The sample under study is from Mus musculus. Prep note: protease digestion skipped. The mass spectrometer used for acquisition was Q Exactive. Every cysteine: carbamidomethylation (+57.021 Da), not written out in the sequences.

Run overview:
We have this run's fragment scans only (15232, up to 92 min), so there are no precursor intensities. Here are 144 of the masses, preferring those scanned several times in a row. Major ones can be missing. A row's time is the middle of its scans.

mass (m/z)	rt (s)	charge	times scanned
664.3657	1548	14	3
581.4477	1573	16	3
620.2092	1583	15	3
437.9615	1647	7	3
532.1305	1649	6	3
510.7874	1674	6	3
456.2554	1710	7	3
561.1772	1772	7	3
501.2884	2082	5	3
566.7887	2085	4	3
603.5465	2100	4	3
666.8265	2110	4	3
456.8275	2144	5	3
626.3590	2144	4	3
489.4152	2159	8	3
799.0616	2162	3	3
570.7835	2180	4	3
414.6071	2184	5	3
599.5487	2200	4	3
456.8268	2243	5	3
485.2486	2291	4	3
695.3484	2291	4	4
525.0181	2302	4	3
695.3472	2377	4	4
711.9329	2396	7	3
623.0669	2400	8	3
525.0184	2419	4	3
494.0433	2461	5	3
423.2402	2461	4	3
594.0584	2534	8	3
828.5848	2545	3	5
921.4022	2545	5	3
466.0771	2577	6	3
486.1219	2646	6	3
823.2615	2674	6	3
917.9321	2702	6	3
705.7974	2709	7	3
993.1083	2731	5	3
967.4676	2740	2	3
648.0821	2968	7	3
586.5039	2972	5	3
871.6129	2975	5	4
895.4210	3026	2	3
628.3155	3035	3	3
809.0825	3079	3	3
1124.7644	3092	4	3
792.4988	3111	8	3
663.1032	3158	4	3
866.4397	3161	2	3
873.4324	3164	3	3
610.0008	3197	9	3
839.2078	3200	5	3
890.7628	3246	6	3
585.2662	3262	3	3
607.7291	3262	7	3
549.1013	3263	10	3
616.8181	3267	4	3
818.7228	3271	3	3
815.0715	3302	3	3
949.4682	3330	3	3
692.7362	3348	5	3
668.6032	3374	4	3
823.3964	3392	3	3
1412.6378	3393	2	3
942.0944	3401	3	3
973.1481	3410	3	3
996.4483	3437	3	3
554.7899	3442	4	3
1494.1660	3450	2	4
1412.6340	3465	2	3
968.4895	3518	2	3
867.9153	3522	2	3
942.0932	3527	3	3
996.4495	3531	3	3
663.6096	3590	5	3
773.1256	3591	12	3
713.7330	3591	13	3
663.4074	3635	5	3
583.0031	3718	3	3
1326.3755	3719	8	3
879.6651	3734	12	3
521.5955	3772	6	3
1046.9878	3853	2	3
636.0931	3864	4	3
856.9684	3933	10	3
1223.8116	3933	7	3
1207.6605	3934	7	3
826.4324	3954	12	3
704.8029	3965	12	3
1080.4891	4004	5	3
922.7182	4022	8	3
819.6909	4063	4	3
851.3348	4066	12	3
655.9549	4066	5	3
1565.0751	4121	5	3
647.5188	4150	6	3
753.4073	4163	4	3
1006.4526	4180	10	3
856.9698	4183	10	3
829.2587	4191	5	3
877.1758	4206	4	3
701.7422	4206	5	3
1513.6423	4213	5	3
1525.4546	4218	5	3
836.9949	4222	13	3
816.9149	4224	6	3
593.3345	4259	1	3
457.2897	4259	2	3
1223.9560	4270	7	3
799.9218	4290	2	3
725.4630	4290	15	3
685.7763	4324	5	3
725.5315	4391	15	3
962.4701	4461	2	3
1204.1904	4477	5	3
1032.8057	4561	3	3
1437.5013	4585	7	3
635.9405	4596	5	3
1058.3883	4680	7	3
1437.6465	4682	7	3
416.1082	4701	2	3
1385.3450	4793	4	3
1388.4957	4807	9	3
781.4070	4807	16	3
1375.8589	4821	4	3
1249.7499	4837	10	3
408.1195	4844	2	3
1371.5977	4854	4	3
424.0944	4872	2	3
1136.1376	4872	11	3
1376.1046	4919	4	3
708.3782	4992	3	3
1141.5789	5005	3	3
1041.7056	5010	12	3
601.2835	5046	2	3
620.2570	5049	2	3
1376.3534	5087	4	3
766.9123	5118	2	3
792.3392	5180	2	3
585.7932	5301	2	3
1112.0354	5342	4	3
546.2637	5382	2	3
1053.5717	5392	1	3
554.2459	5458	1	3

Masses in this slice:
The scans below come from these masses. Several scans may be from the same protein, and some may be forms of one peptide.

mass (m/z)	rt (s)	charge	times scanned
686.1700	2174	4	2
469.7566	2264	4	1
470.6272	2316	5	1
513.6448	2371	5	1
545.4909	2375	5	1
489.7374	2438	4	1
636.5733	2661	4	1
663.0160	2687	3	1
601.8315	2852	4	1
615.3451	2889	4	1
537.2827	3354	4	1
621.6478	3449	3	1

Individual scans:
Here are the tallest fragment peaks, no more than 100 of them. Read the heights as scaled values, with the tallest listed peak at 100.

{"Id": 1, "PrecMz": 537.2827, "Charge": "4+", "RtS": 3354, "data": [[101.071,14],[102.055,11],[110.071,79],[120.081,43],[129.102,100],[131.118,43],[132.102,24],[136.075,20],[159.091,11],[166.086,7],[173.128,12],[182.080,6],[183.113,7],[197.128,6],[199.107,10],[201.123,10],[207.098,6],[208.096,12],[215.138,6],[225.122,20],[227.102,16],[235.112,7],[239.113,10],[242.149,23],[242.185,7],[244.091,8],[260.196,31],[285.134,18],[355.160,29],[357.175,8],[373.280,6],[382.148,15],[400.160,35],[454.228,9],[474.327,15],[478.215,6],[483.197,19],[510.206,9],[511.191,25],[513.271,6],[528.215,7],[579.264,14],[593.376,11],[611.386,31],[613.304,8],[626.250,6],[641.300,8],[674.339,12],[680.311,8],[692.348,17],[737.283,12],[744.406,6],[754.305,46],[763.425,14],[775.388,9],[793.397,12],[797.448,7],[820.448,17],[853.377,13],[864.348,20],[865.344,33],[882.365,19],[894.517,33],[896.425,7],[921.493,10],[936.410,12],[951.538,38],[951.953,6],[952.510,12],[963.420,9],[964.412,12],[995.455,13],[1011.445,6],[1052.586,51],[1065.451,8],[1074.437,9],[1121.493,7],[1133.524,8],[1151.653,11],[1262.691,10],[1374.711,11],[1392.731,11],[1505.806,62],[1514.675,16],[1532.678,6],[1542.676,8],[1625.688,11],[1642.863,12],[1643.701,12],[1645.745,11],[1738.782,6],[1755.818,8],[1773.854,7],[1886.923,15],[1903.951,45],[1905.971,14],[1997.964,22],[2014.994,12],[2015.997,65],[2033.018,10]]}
Candidate sequences:
1. LQDFHPEQVTGPWHTLKL (prob. 99%)
From: Lipocalin 11 (Lcn11, A2BHR2)
Fragment annotation: imm. Q at 101.071; imm. E at 102.055; imm. H at 110.071; imm. F at 120.081; y1 at 132.102; imm. W at 159.091; internal VT-28 at 173.128; internal VT-18 at 183.113; internal TL-18 at 197.128; internal PE-28 at 199.107; internal VT at 201.123; internal TL at 215.138; b2-17 at 225.122; internal PE at 227.102; internal HT at 239.113; b2 at 242.149; y2-18 at 242.185; internal QD at 244.091; y2 at 260.196; internal FH at 285.134; internal PEQ at 355.160; b3 at 357.175; y3 at 373.280; internal DFH at 400.160; internal PEQV at 454.228; y4 at 474.327; internal GPWH at 478.215; internal QDFH at 528.215; y5-18 at 593.376; y5 at 611.386; a5 at 613.304; b5 at 641.300; y13-18^2+ at 744.406; internal PWHTLK at 763.425; y7 at 894.517; y8 at 951.538; b8 at 995.455; y9 at 1052.586; y10 at 1151.653; y11-17 at 1262.691; y13 at 1505.806; y14 at 1642.863; b15-18 at 1755.818; b16 at 1886.923; b17-17 at 1997.964; b17 at 2014.994; y17-17 at 2015.997; y17 at 2033.018

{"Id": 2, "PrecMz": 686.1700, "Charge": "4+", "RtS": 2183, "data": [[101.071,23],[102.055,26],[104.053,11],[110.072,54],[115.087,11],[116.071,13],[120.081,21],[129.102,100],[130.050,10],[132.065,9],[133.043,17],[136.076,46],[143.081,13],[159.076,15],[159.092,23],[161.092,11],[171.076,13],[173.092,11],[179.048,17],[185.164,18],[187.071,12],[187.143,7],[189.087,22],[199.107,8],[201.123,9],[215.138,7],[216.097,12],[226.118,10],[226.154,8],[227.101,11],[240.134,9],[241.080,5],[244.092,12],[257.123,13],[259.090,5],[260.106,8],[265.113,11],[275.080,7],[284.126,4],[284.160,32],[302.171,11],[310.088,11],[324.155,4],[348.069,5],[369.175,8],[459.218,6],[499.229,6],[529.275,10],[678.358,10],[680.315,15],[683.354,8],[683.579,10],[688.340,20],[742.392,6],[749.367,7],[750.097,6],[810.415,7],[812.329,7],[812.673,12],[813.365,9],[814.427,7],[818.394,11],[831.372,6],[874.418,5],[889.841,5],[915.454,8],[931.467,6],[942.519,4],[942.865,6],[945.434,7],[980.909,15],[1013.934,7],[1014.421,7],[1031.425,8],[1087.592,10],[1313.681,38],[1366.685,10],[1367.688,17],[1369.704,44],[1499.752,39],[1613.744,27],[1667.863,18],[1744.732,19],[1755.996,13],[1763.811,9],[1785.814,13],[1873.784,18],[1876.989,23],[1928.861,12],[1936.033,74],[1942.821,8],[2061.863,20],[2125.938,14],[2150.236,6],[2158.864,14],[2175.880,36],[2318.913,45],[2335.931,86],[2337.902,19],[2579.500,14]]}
Candidate sequences: no peptide assigned

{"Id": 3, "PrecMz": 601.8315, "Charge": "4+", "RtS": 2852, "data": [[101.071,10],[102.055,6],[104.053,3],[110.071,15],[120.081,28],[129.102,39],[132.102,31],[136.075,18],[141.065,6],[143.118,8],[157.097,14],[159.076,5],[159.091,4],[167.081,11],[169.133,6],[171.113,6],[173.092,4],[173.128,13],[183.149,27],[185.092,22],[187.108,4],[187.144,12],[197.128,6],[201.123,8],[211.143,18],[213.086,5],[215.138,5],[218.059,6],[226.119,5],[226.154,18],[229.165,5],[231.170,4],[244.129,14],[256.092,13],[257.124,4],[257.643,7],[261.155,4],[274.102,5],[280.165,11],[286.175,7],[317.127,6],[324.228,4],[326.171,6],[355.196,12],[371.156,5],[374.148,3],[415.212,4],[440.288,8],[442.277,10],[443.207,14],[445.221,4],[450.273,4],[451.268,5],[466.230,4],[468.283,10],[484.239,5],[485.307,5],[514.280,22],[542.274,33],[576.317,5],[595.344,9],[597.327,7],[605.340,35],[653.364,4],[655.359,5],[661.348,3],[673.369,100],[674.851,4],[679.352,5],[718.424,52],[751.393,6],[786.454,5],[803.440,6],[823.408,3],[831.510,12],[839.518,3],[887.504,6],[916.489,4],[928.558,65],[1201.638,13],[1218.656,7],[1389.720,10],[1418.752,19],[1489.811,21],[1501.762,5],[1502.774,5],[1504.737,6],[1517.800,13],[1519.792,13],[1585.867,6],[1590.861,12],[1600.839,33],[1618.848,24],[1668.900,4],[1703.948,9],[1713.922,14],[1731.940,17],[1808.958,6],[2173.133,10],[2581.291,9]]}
Candidate sequences:
1. PSLGLQGSVNHKEAVTIPKGCVL (prob. 98%)
From: Gasdermin-A2 (Gsdma2, Q32M21)
Fragment annotation: imm. Q at 101.071; imm. E at 102.055; imm. H at 110.071; y1 at 132.102; a2 at 157.097; b2-18 at 167.081; b2 at 185.092; internal GSV-18 at 226.119; y2 at 231.170; internal GSV at 244.129; b3-18 at 280.165; internal GCV at 317.127; b4 at 355.196; a5 at 440.288; internal PKGC at 443.207; internal KGCV at 445.221; b5-18 at 450.273; b5 at 468.283; internal PKGCV at 542.274; y5 at 576.317; prec-18^4+ at 597.327; b7 at 653.364; y6 at 673.369; y7 at 786.454; y8 at 887.504; b12-17 at 1201.638; b12 at 1218.656; b14 at 1418.752; a15 at 1489.811; b15 at 1517.800; a16 at 1590.861; b16-18 at 1600.839; b16 at 1618.848; a17 at 1703.948; b17-18 at 1713.922; b17 at 1731.940; y17 at 1808.958

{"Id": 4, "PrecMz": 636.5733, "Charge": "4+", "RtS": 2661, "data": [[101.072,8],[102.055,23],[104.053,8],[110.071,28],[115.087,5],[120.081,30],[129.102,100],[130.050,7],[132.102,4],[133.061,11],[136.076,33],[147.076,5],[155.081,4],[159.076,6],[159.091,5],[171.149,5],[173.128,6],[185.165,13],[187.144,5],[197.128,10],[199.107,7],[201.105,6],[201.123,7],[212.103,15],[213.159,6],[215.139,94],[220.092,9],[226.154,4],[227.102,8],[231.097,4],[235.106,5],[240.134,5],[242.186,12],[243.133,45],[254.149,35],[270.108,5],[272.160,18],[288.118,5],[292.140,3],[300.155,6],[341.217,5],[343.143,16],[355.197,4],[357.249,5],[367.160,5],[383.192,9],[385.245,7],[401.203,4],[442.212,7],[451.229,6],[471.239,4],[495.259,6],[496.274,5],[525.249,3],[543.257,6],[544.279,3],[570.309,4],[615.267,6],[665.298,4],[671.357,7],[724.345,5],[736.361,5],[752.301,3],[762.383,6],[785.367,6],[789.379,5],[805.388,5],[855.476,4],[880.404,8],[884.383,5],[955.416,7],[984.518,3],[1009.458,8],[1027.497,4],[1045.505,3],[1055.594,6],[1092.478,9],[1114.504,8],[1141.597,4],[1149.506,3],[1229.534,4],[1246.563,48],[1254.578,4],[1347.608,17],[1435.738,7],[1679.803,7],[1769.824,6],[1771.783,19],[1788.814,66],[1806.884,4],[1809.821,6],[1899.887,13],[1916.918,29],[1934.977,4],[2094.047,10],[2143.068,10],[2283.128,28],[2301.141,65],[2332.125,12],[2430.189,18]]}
Candidate sequences:
1. LEGTLLKPNMVTPGHACTQKFSN (prob. 99%)
From: Fructose-bisphosphate aldolase A (Aldoa, P05064)
Fragment annotation: imm. Q at 101.072; imm. E at 102.055; imm. M at 104.053; imm. H at 110.071; imm. F at 120.081; y1 at 133.061; internal PG at 155.081; internal GT at 159.076; internal VT-28 at 173.128; internal TP at 199.107; internal VT at 201.123; internal PN at 212.103; a2 at 215.139; y2 at 220.092; internal KP at 226.154; internal FS at 235.106; internal LK at 242.186; b2 at 243.133; internal EGT-18 at 270.108; a3 at 272.160; internal EGT at 288.118; internal PGH at 292.140; b3 at 300.155; internal PNM at 343.143; internal VTPG at 355.197; y3 at 367.160; b4-18 at 383.192; internal GTLL at 385.245; b4 at 401.203; internal PNMV at 442.212; internal KPNM at 471.239; y4 at 495.259; b5-18 at 496.274; internal PNMVT at 543.257; y11-17^2+ at 615.267; y12-18^2+ at 665.298; y7 at 884.383; y8 at 955.416; y9 at 1092.478; y10 at 1149.506; y11-17 at 1229.534; y11 at 1246.563; y12 at 1347.608; y16-17 at 1771.783; y16 at 1788.814; y17-17 at 1899.887; y17 at 1916.918; y19 at 2143.068; y21-18 at 2283.128; y21 at 2301.141; y22 at 2430.189

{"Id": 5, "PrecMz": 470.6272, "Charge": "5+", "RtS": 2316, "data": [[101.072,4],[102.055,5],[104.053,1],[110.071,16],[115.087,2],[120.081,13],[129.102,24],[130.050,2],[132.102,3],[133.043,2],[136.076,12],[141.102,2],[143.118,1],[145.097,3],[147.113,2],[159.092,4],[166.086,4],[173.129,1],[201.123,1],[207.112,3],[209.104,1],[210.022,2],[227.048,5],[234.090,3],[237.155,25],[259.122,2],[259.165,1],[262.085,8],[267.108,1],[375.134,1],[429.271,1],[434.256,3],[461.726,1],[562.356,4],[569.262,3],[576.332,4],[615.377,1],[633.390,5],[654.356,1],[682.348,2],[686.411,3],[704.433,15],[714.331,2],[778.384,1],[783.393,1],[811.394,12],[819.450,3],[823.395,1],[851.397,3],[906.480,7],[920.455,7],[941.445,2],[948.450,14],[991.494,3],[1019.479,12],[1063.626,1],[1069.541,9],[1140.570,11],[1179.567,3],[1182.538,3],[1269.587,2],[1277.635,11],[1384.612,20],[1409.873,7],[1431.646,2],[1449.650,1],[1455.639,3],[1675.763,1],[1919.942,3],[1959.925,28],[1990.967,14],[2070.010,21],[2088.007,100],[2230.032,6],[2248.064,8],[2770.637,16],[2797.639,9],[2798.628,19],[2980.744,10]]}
Candidate sequences:
1. TCPADREIEHAYSDAAKRMK (prob. 99%)
From: Chloride intracellular channel protein 6 (Clic6, Q8BHB9)
Fragment annotation: imm. E at 102.055; imm. M at 104.053; imm. H at 110.071; y1-18 at 129.102; imm. C(cam) at 133.043; imm. Y at 136.076; y1 at 147.113; internal HA at 209.104; a2 at 234.090; b2 at 262.085; internal EH at 267.108; y3 at 434.256; y4 at 562.356; y5 at 633.390; internal PADREI at 682.348; y6 at 704.433; y7 at 819.450; y8 at 906.480; y9 at 1069.541; y10 at 1140.570; y11 at 1277.635; y16 at 1919.942; y17 at 1990.967; y18-18 at 2070.010; y18 at 2088.007; y19-18 at 2230.032; y19 at 2248.064

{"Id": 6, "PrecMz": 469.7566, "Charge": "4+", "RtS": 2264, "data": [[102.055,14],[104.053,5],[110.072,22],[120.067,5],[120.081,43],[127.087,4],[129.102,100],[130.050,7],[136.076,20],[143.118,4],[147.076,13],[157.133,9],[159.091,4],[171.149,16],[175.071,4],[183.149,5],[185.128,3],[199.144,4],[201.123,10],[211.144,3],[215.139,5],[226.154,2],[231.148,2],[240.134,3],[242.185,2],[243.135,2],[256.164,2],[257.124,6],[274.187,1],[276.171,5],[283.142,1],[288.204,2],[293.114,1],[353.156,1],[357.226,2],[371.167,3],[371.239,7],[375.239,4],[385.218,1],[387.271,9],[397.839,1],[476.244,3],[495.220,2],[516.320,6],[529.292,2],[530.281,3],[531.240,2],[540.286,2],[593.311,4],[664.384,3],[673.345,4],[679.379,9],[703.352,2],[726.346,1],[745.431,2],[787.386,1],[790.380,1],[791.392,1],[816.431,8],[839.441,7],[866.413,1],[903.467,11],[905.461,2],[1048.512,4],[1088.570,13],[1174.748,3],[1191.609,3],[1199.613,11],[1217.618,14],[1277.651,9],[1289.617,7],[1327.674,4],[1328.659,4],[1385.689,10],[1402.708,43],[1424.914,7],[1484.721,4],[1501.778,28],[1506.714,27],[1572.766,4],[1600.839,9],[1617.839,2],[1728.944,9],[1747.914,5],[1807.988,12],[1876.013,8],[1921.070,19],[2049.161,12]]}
Candidate sequences:
1. FKVVGQEGKSHYEVRL (prob. 99%)
From: Dipeptidyl peptidase 3 (Dpp3, Q99KK7)
Fragment annotation: imm. E at 102.055; imm. H at 110.072; imm. F at 120.081; imm. Y at 136.076; internal VV-28 at 171.149; internal VV at 199.144; internal VVG at 256.164; b2 at 276.171; y2 at 288.204; internal YE at 293.114; b3-18 at 357.226; b3 at 375.239; internal EVR at 385.218; y3 at 387.271; y4 at 516.320; b14^3+ at 530.281; y11^2+ at 673.345; y5 at 679.379; y6 at 816.431; y7 at 903.467; y9 at 1088.570; y10-18 at 1199.613; y10 at 1217.618; y11-18 at 1327.674; y11-17 at 1328.659; y12-17 at 1385.689; y12 at 1402.708; y13 at 1501.778; y14 at 1600.839; y15 at 1728.944; prec at 1876.013

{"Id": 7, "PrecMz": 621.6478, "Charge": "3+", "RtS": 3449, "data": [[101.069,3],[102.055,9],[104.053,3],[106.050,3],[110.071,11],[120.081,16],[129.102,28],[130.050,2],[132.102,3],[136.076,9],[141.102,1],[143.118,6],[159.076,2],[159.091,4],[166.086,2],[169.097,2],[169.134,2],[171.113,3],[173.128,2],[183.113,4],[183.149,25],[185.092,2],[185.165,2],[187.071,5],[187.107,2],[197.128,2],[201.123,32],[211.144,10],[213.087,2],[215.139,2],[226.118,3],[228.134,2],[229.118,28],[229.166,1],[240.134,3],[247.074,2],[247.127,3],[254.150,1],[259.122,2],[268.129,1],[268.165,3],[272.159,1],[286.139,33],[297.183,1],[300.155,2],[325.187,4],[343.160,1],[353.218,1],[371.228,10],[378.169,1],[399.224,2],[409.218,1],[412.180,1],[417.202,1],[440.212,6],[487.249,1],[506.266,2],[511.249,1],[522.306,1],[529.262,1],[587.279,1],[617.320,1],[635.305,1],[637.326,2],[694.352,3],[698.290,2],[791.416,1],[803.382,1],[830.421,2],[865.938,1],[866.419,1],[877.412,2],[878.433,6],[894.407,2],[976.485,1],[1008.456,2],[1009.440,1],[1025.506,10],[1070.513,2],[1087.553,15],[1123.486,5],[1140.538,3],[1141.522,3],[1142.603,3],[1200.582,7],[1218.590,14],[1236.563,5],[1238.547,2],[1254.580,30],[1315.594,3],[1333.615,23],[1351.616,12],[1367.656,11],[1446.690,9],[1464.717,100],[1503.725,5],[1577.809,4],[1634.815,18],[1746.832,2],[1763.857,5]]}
Candidate sequences:
1. VEGLPINDFSREKMDL (prob. 99%)
From: Malate dehydrogenase, cytoplasmic (Mdh1, P14152)
Fragment annotation: imm. E at 102.055; imm. M at 104.053; imm. F at 120.081; y1 at 132.102; internal GL-28 at 143.118; internal EG-28 at 159.076; internal GL at 171.113; internal LP-28 at 183.149; internal EG at 187.071; a2 at 201.123; internal LP at 211.144; internal IN at 228.134; b2 at 229.118; internal MD at 247.074; y2 at 247.127; b3-18 at 268.129; internal GLP at 268.165; b3 at 286.139; internal EGL at 300.155; internal PIN at 325.187; internal IND at 343.160; a4 at 371.228; y3 at 378.169; b4 at 399.224; internal PIND at 440.212; y4 at 506.266; internal PINDF at 587.279; y5 at 635.305; y6 at 791.416; b15^2+ at 866.419; y7 at 878.433; y8 at 1025.506; y9 at 1140.538; y10-18 at 1236.563; y10 at 1254.580; y11 at 1367.656; y12-18 at 1446.690; y12 at 1464.717; y13 at 1577.809; y14 at 1634.815; y15-17 at 1746.832; y15 at 1763.857

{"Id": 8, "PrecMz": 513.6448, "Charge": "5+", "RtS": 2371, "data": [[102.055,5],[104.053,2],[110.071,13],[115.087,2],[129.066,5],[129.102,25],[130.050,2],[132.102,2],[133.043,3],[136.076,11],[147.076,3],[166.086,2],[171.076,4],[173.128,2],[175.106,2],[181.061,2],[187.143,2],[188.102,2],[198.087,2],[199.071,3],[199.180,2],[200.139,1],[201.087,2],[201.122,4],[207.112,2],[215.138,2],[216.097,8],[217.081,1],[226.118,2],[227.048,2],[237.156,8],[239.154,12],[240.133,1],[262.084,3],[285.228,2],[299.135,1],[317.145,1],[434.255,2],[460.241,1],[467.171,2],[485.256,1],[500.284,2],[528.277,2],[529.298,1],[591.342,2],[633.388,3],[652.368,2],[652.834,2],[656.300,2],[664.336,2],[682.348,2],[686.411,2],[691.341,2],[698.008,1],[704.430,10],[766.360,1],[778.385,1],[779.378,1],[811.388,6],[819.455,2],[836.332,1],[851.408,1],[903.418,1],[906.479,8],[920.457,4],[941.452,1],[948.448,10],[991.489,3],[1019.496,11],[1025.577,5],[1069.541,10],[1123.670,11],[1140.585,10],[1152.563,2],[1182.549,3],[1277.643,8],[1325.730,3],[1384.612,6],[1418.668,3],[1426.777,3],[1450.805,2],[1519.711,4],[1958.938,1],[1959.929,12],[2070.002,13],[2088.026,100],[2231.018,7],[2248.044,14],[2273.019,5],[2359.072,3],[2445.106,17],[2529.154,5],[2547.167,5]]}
Against scan 5, the neutral mass is about 215.09 Da heavier. Shared peaks include scan 5's y6, y7, y8, y9, y10, y11, y18 and y19.
Candidate sequences:
1. TNTCPADREIEHAYSDAAKRMK (prob. 99%)
From: Chloride intracellular channel protein 6 (Clic6, Q8BHB9)
Fragment annotation: imm. E at 102.055; imm. M at 104.053; imm. H at 110.071; y1-18 at 129.102; imm. C(cam) at 133.043; imm. Y at 136.076; a2 at 188.102; b2-18 at 198.087; b2-17 at 199.071; internal AK at 200.139; b2 at 216.097; internal TC at 262.084; b3-18 at 299.135; b3 at 317.145; y3 at 434.255; internal REIE at 528.277; y5 at 633.388; y17^3+ at 664.336; internal PADREI at 682.348; y6 at 704.430; y7 at 819.455; y8 at 906.479; y9 at 1069.541; y10 at 1140.585; y11 at 1277.643; y18-18 at 2070.002; y18 at 2088.026; y19-17 at 2231.018; y19 at 2248.044; y21-18 at 2445.106

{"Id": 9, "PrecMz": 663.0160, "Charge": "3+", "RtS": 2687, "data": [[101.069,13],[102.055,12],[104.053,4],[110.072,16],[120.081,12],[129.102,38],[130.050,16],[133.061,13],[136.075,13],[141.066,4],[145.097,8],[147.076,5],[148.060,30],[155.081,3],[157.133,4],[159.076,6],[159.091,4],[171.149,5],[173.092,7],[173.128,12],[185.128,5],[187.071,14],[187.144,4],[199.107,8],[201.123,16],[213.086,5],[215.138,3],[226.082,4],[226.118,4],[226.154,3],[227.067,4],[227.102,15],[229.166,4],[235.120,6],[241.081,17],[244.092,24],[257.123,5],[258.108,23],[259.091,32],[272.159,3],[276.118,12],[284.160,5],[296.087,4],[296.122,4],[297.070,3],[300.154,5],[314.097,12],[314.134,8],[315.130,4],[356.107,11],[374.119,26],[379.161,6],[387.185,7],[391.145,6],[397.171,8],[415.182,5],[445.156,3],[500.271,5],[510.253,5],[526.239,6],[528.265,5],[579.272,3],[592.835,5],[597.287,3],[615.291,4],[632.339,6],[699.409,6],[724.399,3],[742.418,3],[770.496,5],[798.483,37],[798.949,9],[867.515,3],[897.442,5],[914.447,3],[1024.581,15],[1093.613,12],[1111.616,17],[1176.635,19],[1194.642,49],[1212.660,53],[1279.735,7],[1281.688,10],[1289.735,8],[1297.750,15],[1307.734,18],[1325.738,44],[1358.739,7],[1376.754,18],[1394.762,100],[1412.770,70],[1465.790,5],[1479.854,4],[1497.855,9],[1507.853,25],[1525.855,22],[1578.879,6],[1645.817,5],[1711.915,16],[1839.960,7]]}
Candidate sequences:
1. TAKLREVPESTISLADQE (prob. 99%)
From: Collagen alpha-5(VI) chain (Col6a5, A6H584)
Fragment annotation: imm. E at 102.055; y1-18 at 130.050; a2 at 145.097; y1 at 148.060; b2-18 at 155.081; internal LA-28 at 157.133; internal AD-28 at 159.076; b2 at 173.092; internal IS-28 at 173.128; internal LA at 185.128; internal AD at 187.071; internal TI-28 at 187.144; internal PE-28 at 199.107; internal IS at 201.123; internal TI at 215.138; internal PE at 227.102; internal DQ at 244.092; y2-18 at 258.108; y2-17 at 259.091; internal SLA at 272.159; y2 at 276.118; b3-17 at 284.160; internal PES-18 at 296.122; internal LAD at 300.154; internal PES at 314.134; internal ADQ at 315.130; y3-17 at 374.119; internal SLAD at 387.185; y3 at 391.145; internal PEST at 415.182; y4-17 at 445.156; internal PESTI at 528.265; b6 at 699.409; b7 at 798.483; b15^2+ at 798.949; b9 at 1024.581; b10 at 1111.616; b11-18 at 1194.642; b11 at 1212.660; a12 at 1297.750; b12-18 at 1307.734; b12 at 1325.738; b13-18 at 1394.762; b13 at 1412.770; a14 at 1497.855; b14-18 at 1507.853; b14 at 1525.855; b15-18 at 1578.879; b16 at 1711.915

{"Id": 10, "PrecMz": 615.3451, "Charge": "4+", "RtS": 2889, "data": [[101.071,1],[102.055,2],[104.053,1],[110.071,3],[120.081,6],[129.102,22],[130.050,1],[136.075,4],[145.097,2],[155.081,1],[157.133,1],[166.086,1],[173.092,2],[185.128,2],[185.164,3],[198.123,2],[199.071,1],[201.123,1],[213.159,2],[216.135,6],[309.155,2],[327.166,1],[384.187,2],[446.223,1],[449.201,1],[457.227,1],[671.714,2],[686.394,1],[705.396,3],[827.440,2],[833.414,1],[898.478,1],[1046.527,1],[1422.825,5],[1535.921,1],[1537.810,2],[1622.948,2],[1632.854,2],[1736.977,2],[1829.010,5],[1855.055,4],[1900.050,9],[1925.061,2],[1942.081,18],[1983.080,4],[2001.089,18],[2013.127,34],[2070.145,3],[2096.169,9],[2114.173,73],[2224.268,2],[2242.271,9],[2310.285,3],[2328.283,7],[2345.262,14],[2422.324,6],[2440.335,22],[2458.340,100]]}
Candidate sequences:
1. (+42.01)-SSKTASTNSIAQARRTVQQLRL (prob. 90%)
From: Guanine nucleotide-binding protein G(I)/G(S)/G(O) subunit gamma-12 (Gng12, Q9DAS9)
Fragment annotation: imm. Q at 101.071; a1 at 102.055; b1 at 130.050; b3^2+ at 173.092; b2-18 at 199.071; b3-18 at 327.166; b4 at 446.223; y18^3+ at 671.714; y19^3+ at 705.396; y12-17 at 1422.825; y13-17 at 1535.921; y14-17 at 1622.948; y15-17 at 1736.977; y16 at 1855.055; y17-17 at 1925.061; y17 at 1942.081; y18 at 2013.127; y19-18 at 2096.169; y19 at 2114.173; y20-18 at 2224.268; y20 at 2242.271; prec at 2458.340

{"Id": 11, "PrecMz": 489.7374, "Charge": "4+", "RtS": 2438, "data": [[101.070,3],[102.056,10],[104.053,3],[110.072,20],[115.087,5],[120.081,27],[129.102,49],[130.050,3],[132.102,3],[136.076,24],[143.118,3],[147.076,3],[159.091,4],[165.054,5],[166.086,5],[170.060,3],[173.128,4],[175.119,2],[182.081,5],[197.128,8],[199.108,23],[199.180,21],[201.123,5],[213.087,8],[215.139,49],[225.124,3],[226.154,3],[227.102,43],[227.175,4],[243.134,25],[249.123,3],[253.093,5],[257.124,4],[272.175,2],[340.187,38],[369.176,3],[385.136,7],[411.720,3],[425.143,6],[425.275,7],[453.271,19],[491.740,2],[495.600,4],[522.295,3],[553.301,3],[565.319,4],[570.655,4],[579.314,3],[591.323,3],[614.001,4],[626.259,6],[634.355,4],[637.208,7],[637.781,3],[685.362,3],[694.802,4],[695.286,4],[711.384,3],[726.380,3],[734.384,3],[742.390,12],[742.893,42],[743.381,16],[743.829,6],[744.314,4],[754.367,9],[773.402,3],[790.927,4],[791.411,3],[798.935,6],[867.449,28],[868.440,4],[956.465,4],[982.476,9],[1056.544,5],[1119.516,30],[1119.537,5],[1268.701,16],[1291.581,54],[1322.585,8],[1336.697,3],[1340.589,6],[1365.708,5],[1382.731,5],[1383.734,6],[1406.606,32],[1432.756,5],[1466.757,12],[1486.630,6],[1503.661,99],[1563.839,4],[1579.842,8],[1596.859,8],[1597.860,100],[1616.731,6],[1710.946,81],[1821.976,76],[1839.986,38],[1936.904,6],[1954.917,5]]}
Candidate sequences:
1. PEILPDGDHDLKRCQY (prob. 99%)
From: Fructose-bisphosphate aldolase A (Aldoa, P05064) (or a close relative)
Fragment annotation: imm. Q at 101.070; imm. E at 102.056; imm. H at 110.072; imm. Y at 136.076; y1 at 182.081; a2 at 199.108; b2 at 227.102; b3 at 340.187; y5-17^2+ at 369.176; internal PDGD at 385.136; internal DGDH at 425.143; a4 at 425.275; b4 at 453.271; y7^2+ at 491.740; y10-17^2+ at 637.781; y11-18^2+ at 694.802; y12-17^2+ at 743.829; y5 at 754.367; y6 at 867.449; y7 at 982.476; y8 at 1119.537; y10 at 1291.581; y11 at 1406.606; y12-17 at 1486.630; y12 at 1503.661; y13 at 1616.731

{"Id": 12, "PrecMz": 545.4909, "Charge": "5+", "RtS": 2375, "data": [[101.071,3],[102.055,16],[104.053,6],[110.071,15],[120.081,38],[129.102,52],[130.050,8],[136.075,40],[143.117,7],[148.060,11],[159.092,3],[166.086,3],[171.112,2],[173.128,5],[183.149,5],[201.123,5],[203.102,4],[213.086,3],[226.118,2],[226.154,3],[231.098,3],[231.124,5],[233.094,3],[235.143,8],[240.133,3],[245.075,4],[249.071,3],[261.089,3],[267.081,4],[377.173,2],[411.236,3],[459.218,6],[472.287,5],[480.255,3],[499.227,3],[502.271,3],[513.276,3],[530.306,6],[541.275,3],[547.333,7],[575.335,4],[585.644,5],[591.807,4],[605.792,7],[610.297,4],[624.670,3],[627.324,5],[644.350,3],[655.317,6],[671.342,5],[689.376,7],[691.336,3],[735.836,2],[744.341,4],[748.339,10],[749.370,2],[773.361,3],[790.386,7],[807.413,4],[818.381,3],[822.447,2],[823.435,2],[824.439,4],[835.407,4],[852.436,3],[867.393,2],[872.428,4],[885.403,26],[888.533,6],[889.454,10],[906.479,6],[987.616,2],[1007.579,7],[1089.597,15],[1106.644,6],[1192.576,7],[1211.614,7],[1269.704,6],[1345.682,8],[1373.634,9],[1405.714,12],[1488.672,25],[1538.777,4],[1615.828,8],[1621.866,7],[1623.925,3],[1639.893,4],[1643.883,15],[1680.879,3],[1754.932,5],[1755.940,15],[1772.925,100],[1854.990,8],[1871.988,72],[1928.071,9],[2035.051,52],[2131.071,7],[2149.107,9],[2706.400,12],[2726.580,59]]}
Candidate sequences:
1. KKGNFNYVEFTRILKHGAKDKDD (prob. 99%)
From: Myosin regulatory light polypeptide 9 (Myl9, Q9CQ19)
Fragment annotation: imm. E at 102.055; imm. H at 110.071; imm. F at 120.081; b2^2+ at 129.102; imm. Y at 136.075; y2 at 249.071; y3 at 377.173; b4-17 at 411.236; a5 at 547.333; b5 at 575.335; b10-17^2+ at 605.792; y16^3+ at 624.670; b6 at 689.376; y6 at 691.336; y7 at 748.339; y14^2+ at 822.447; a7 at 824.439; b7-17 at 835.407; b7 at 852.436; y8-18 at 867.393; y8 at 885.403; y14 at 1643.883; y15-18 at 1754.932; y15 at 1772.925; y16-17 at 1854.990; y16 at 1871.988; y17 at 2035.051; y18-18 at 2131.071; y18 at 2149.107

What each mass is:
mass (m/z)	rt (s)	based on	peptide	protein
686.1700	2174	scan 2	unknown	-
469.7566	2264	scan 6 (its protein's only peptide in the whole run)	FKVVGQEGKSHYEVRL	Dpp3 (rests on one peptide)
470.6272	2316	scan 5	TCPADREIEHAYSDAAKRMK	Clic6
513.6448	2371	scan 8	TNTCPADREIEHAYSDAAKRMK	Clic6
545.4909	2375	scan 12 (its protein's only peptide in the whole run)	KKGNFNYVEFTRILKHGAKDKDD	Myl9 (rests on one peptide)
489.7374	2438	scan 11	PEILPDGDHDLKRCQY	Aldoa (or a close relative)
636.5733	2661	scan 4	LEGTLLKPNMVTPGHACTQKFSN	Aldoa
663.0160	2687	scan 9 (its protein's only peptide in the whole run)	TAKLREVPESTISLADQE	Col6a5 (rests on one peptide)
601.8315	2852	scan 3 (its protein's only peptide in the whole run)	PSLGLQGSVNHKEAVTIPKGCVL	Gsdma2 (rests on one peptide)
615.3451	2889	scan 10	(+42.01)-SSKTASTNSIAQARRTVQQLRL	Gng12
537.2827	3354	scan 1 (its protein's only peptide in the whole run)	LQDFHPEQVTGPWHTLKL	Lcn11 (rests on one peptide)
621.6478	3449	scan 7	VEGLPINDFSREKMDL	Mdh1

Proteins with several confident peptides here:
- Scans 4 and 11: 2 peptides of Fructose-bisphosphate aldolase A (Aldoa, P05064). These scans cover residues 189-204 and 224-246 of its 364 residues. 1 of the peptides could also come from a close relative.
- Scans 5 and 8: 2 peptides of Chloride intracellular channel protein 6 (Clic6, Q8BHB9). These scans cover residues 575-596 of its 596 residues.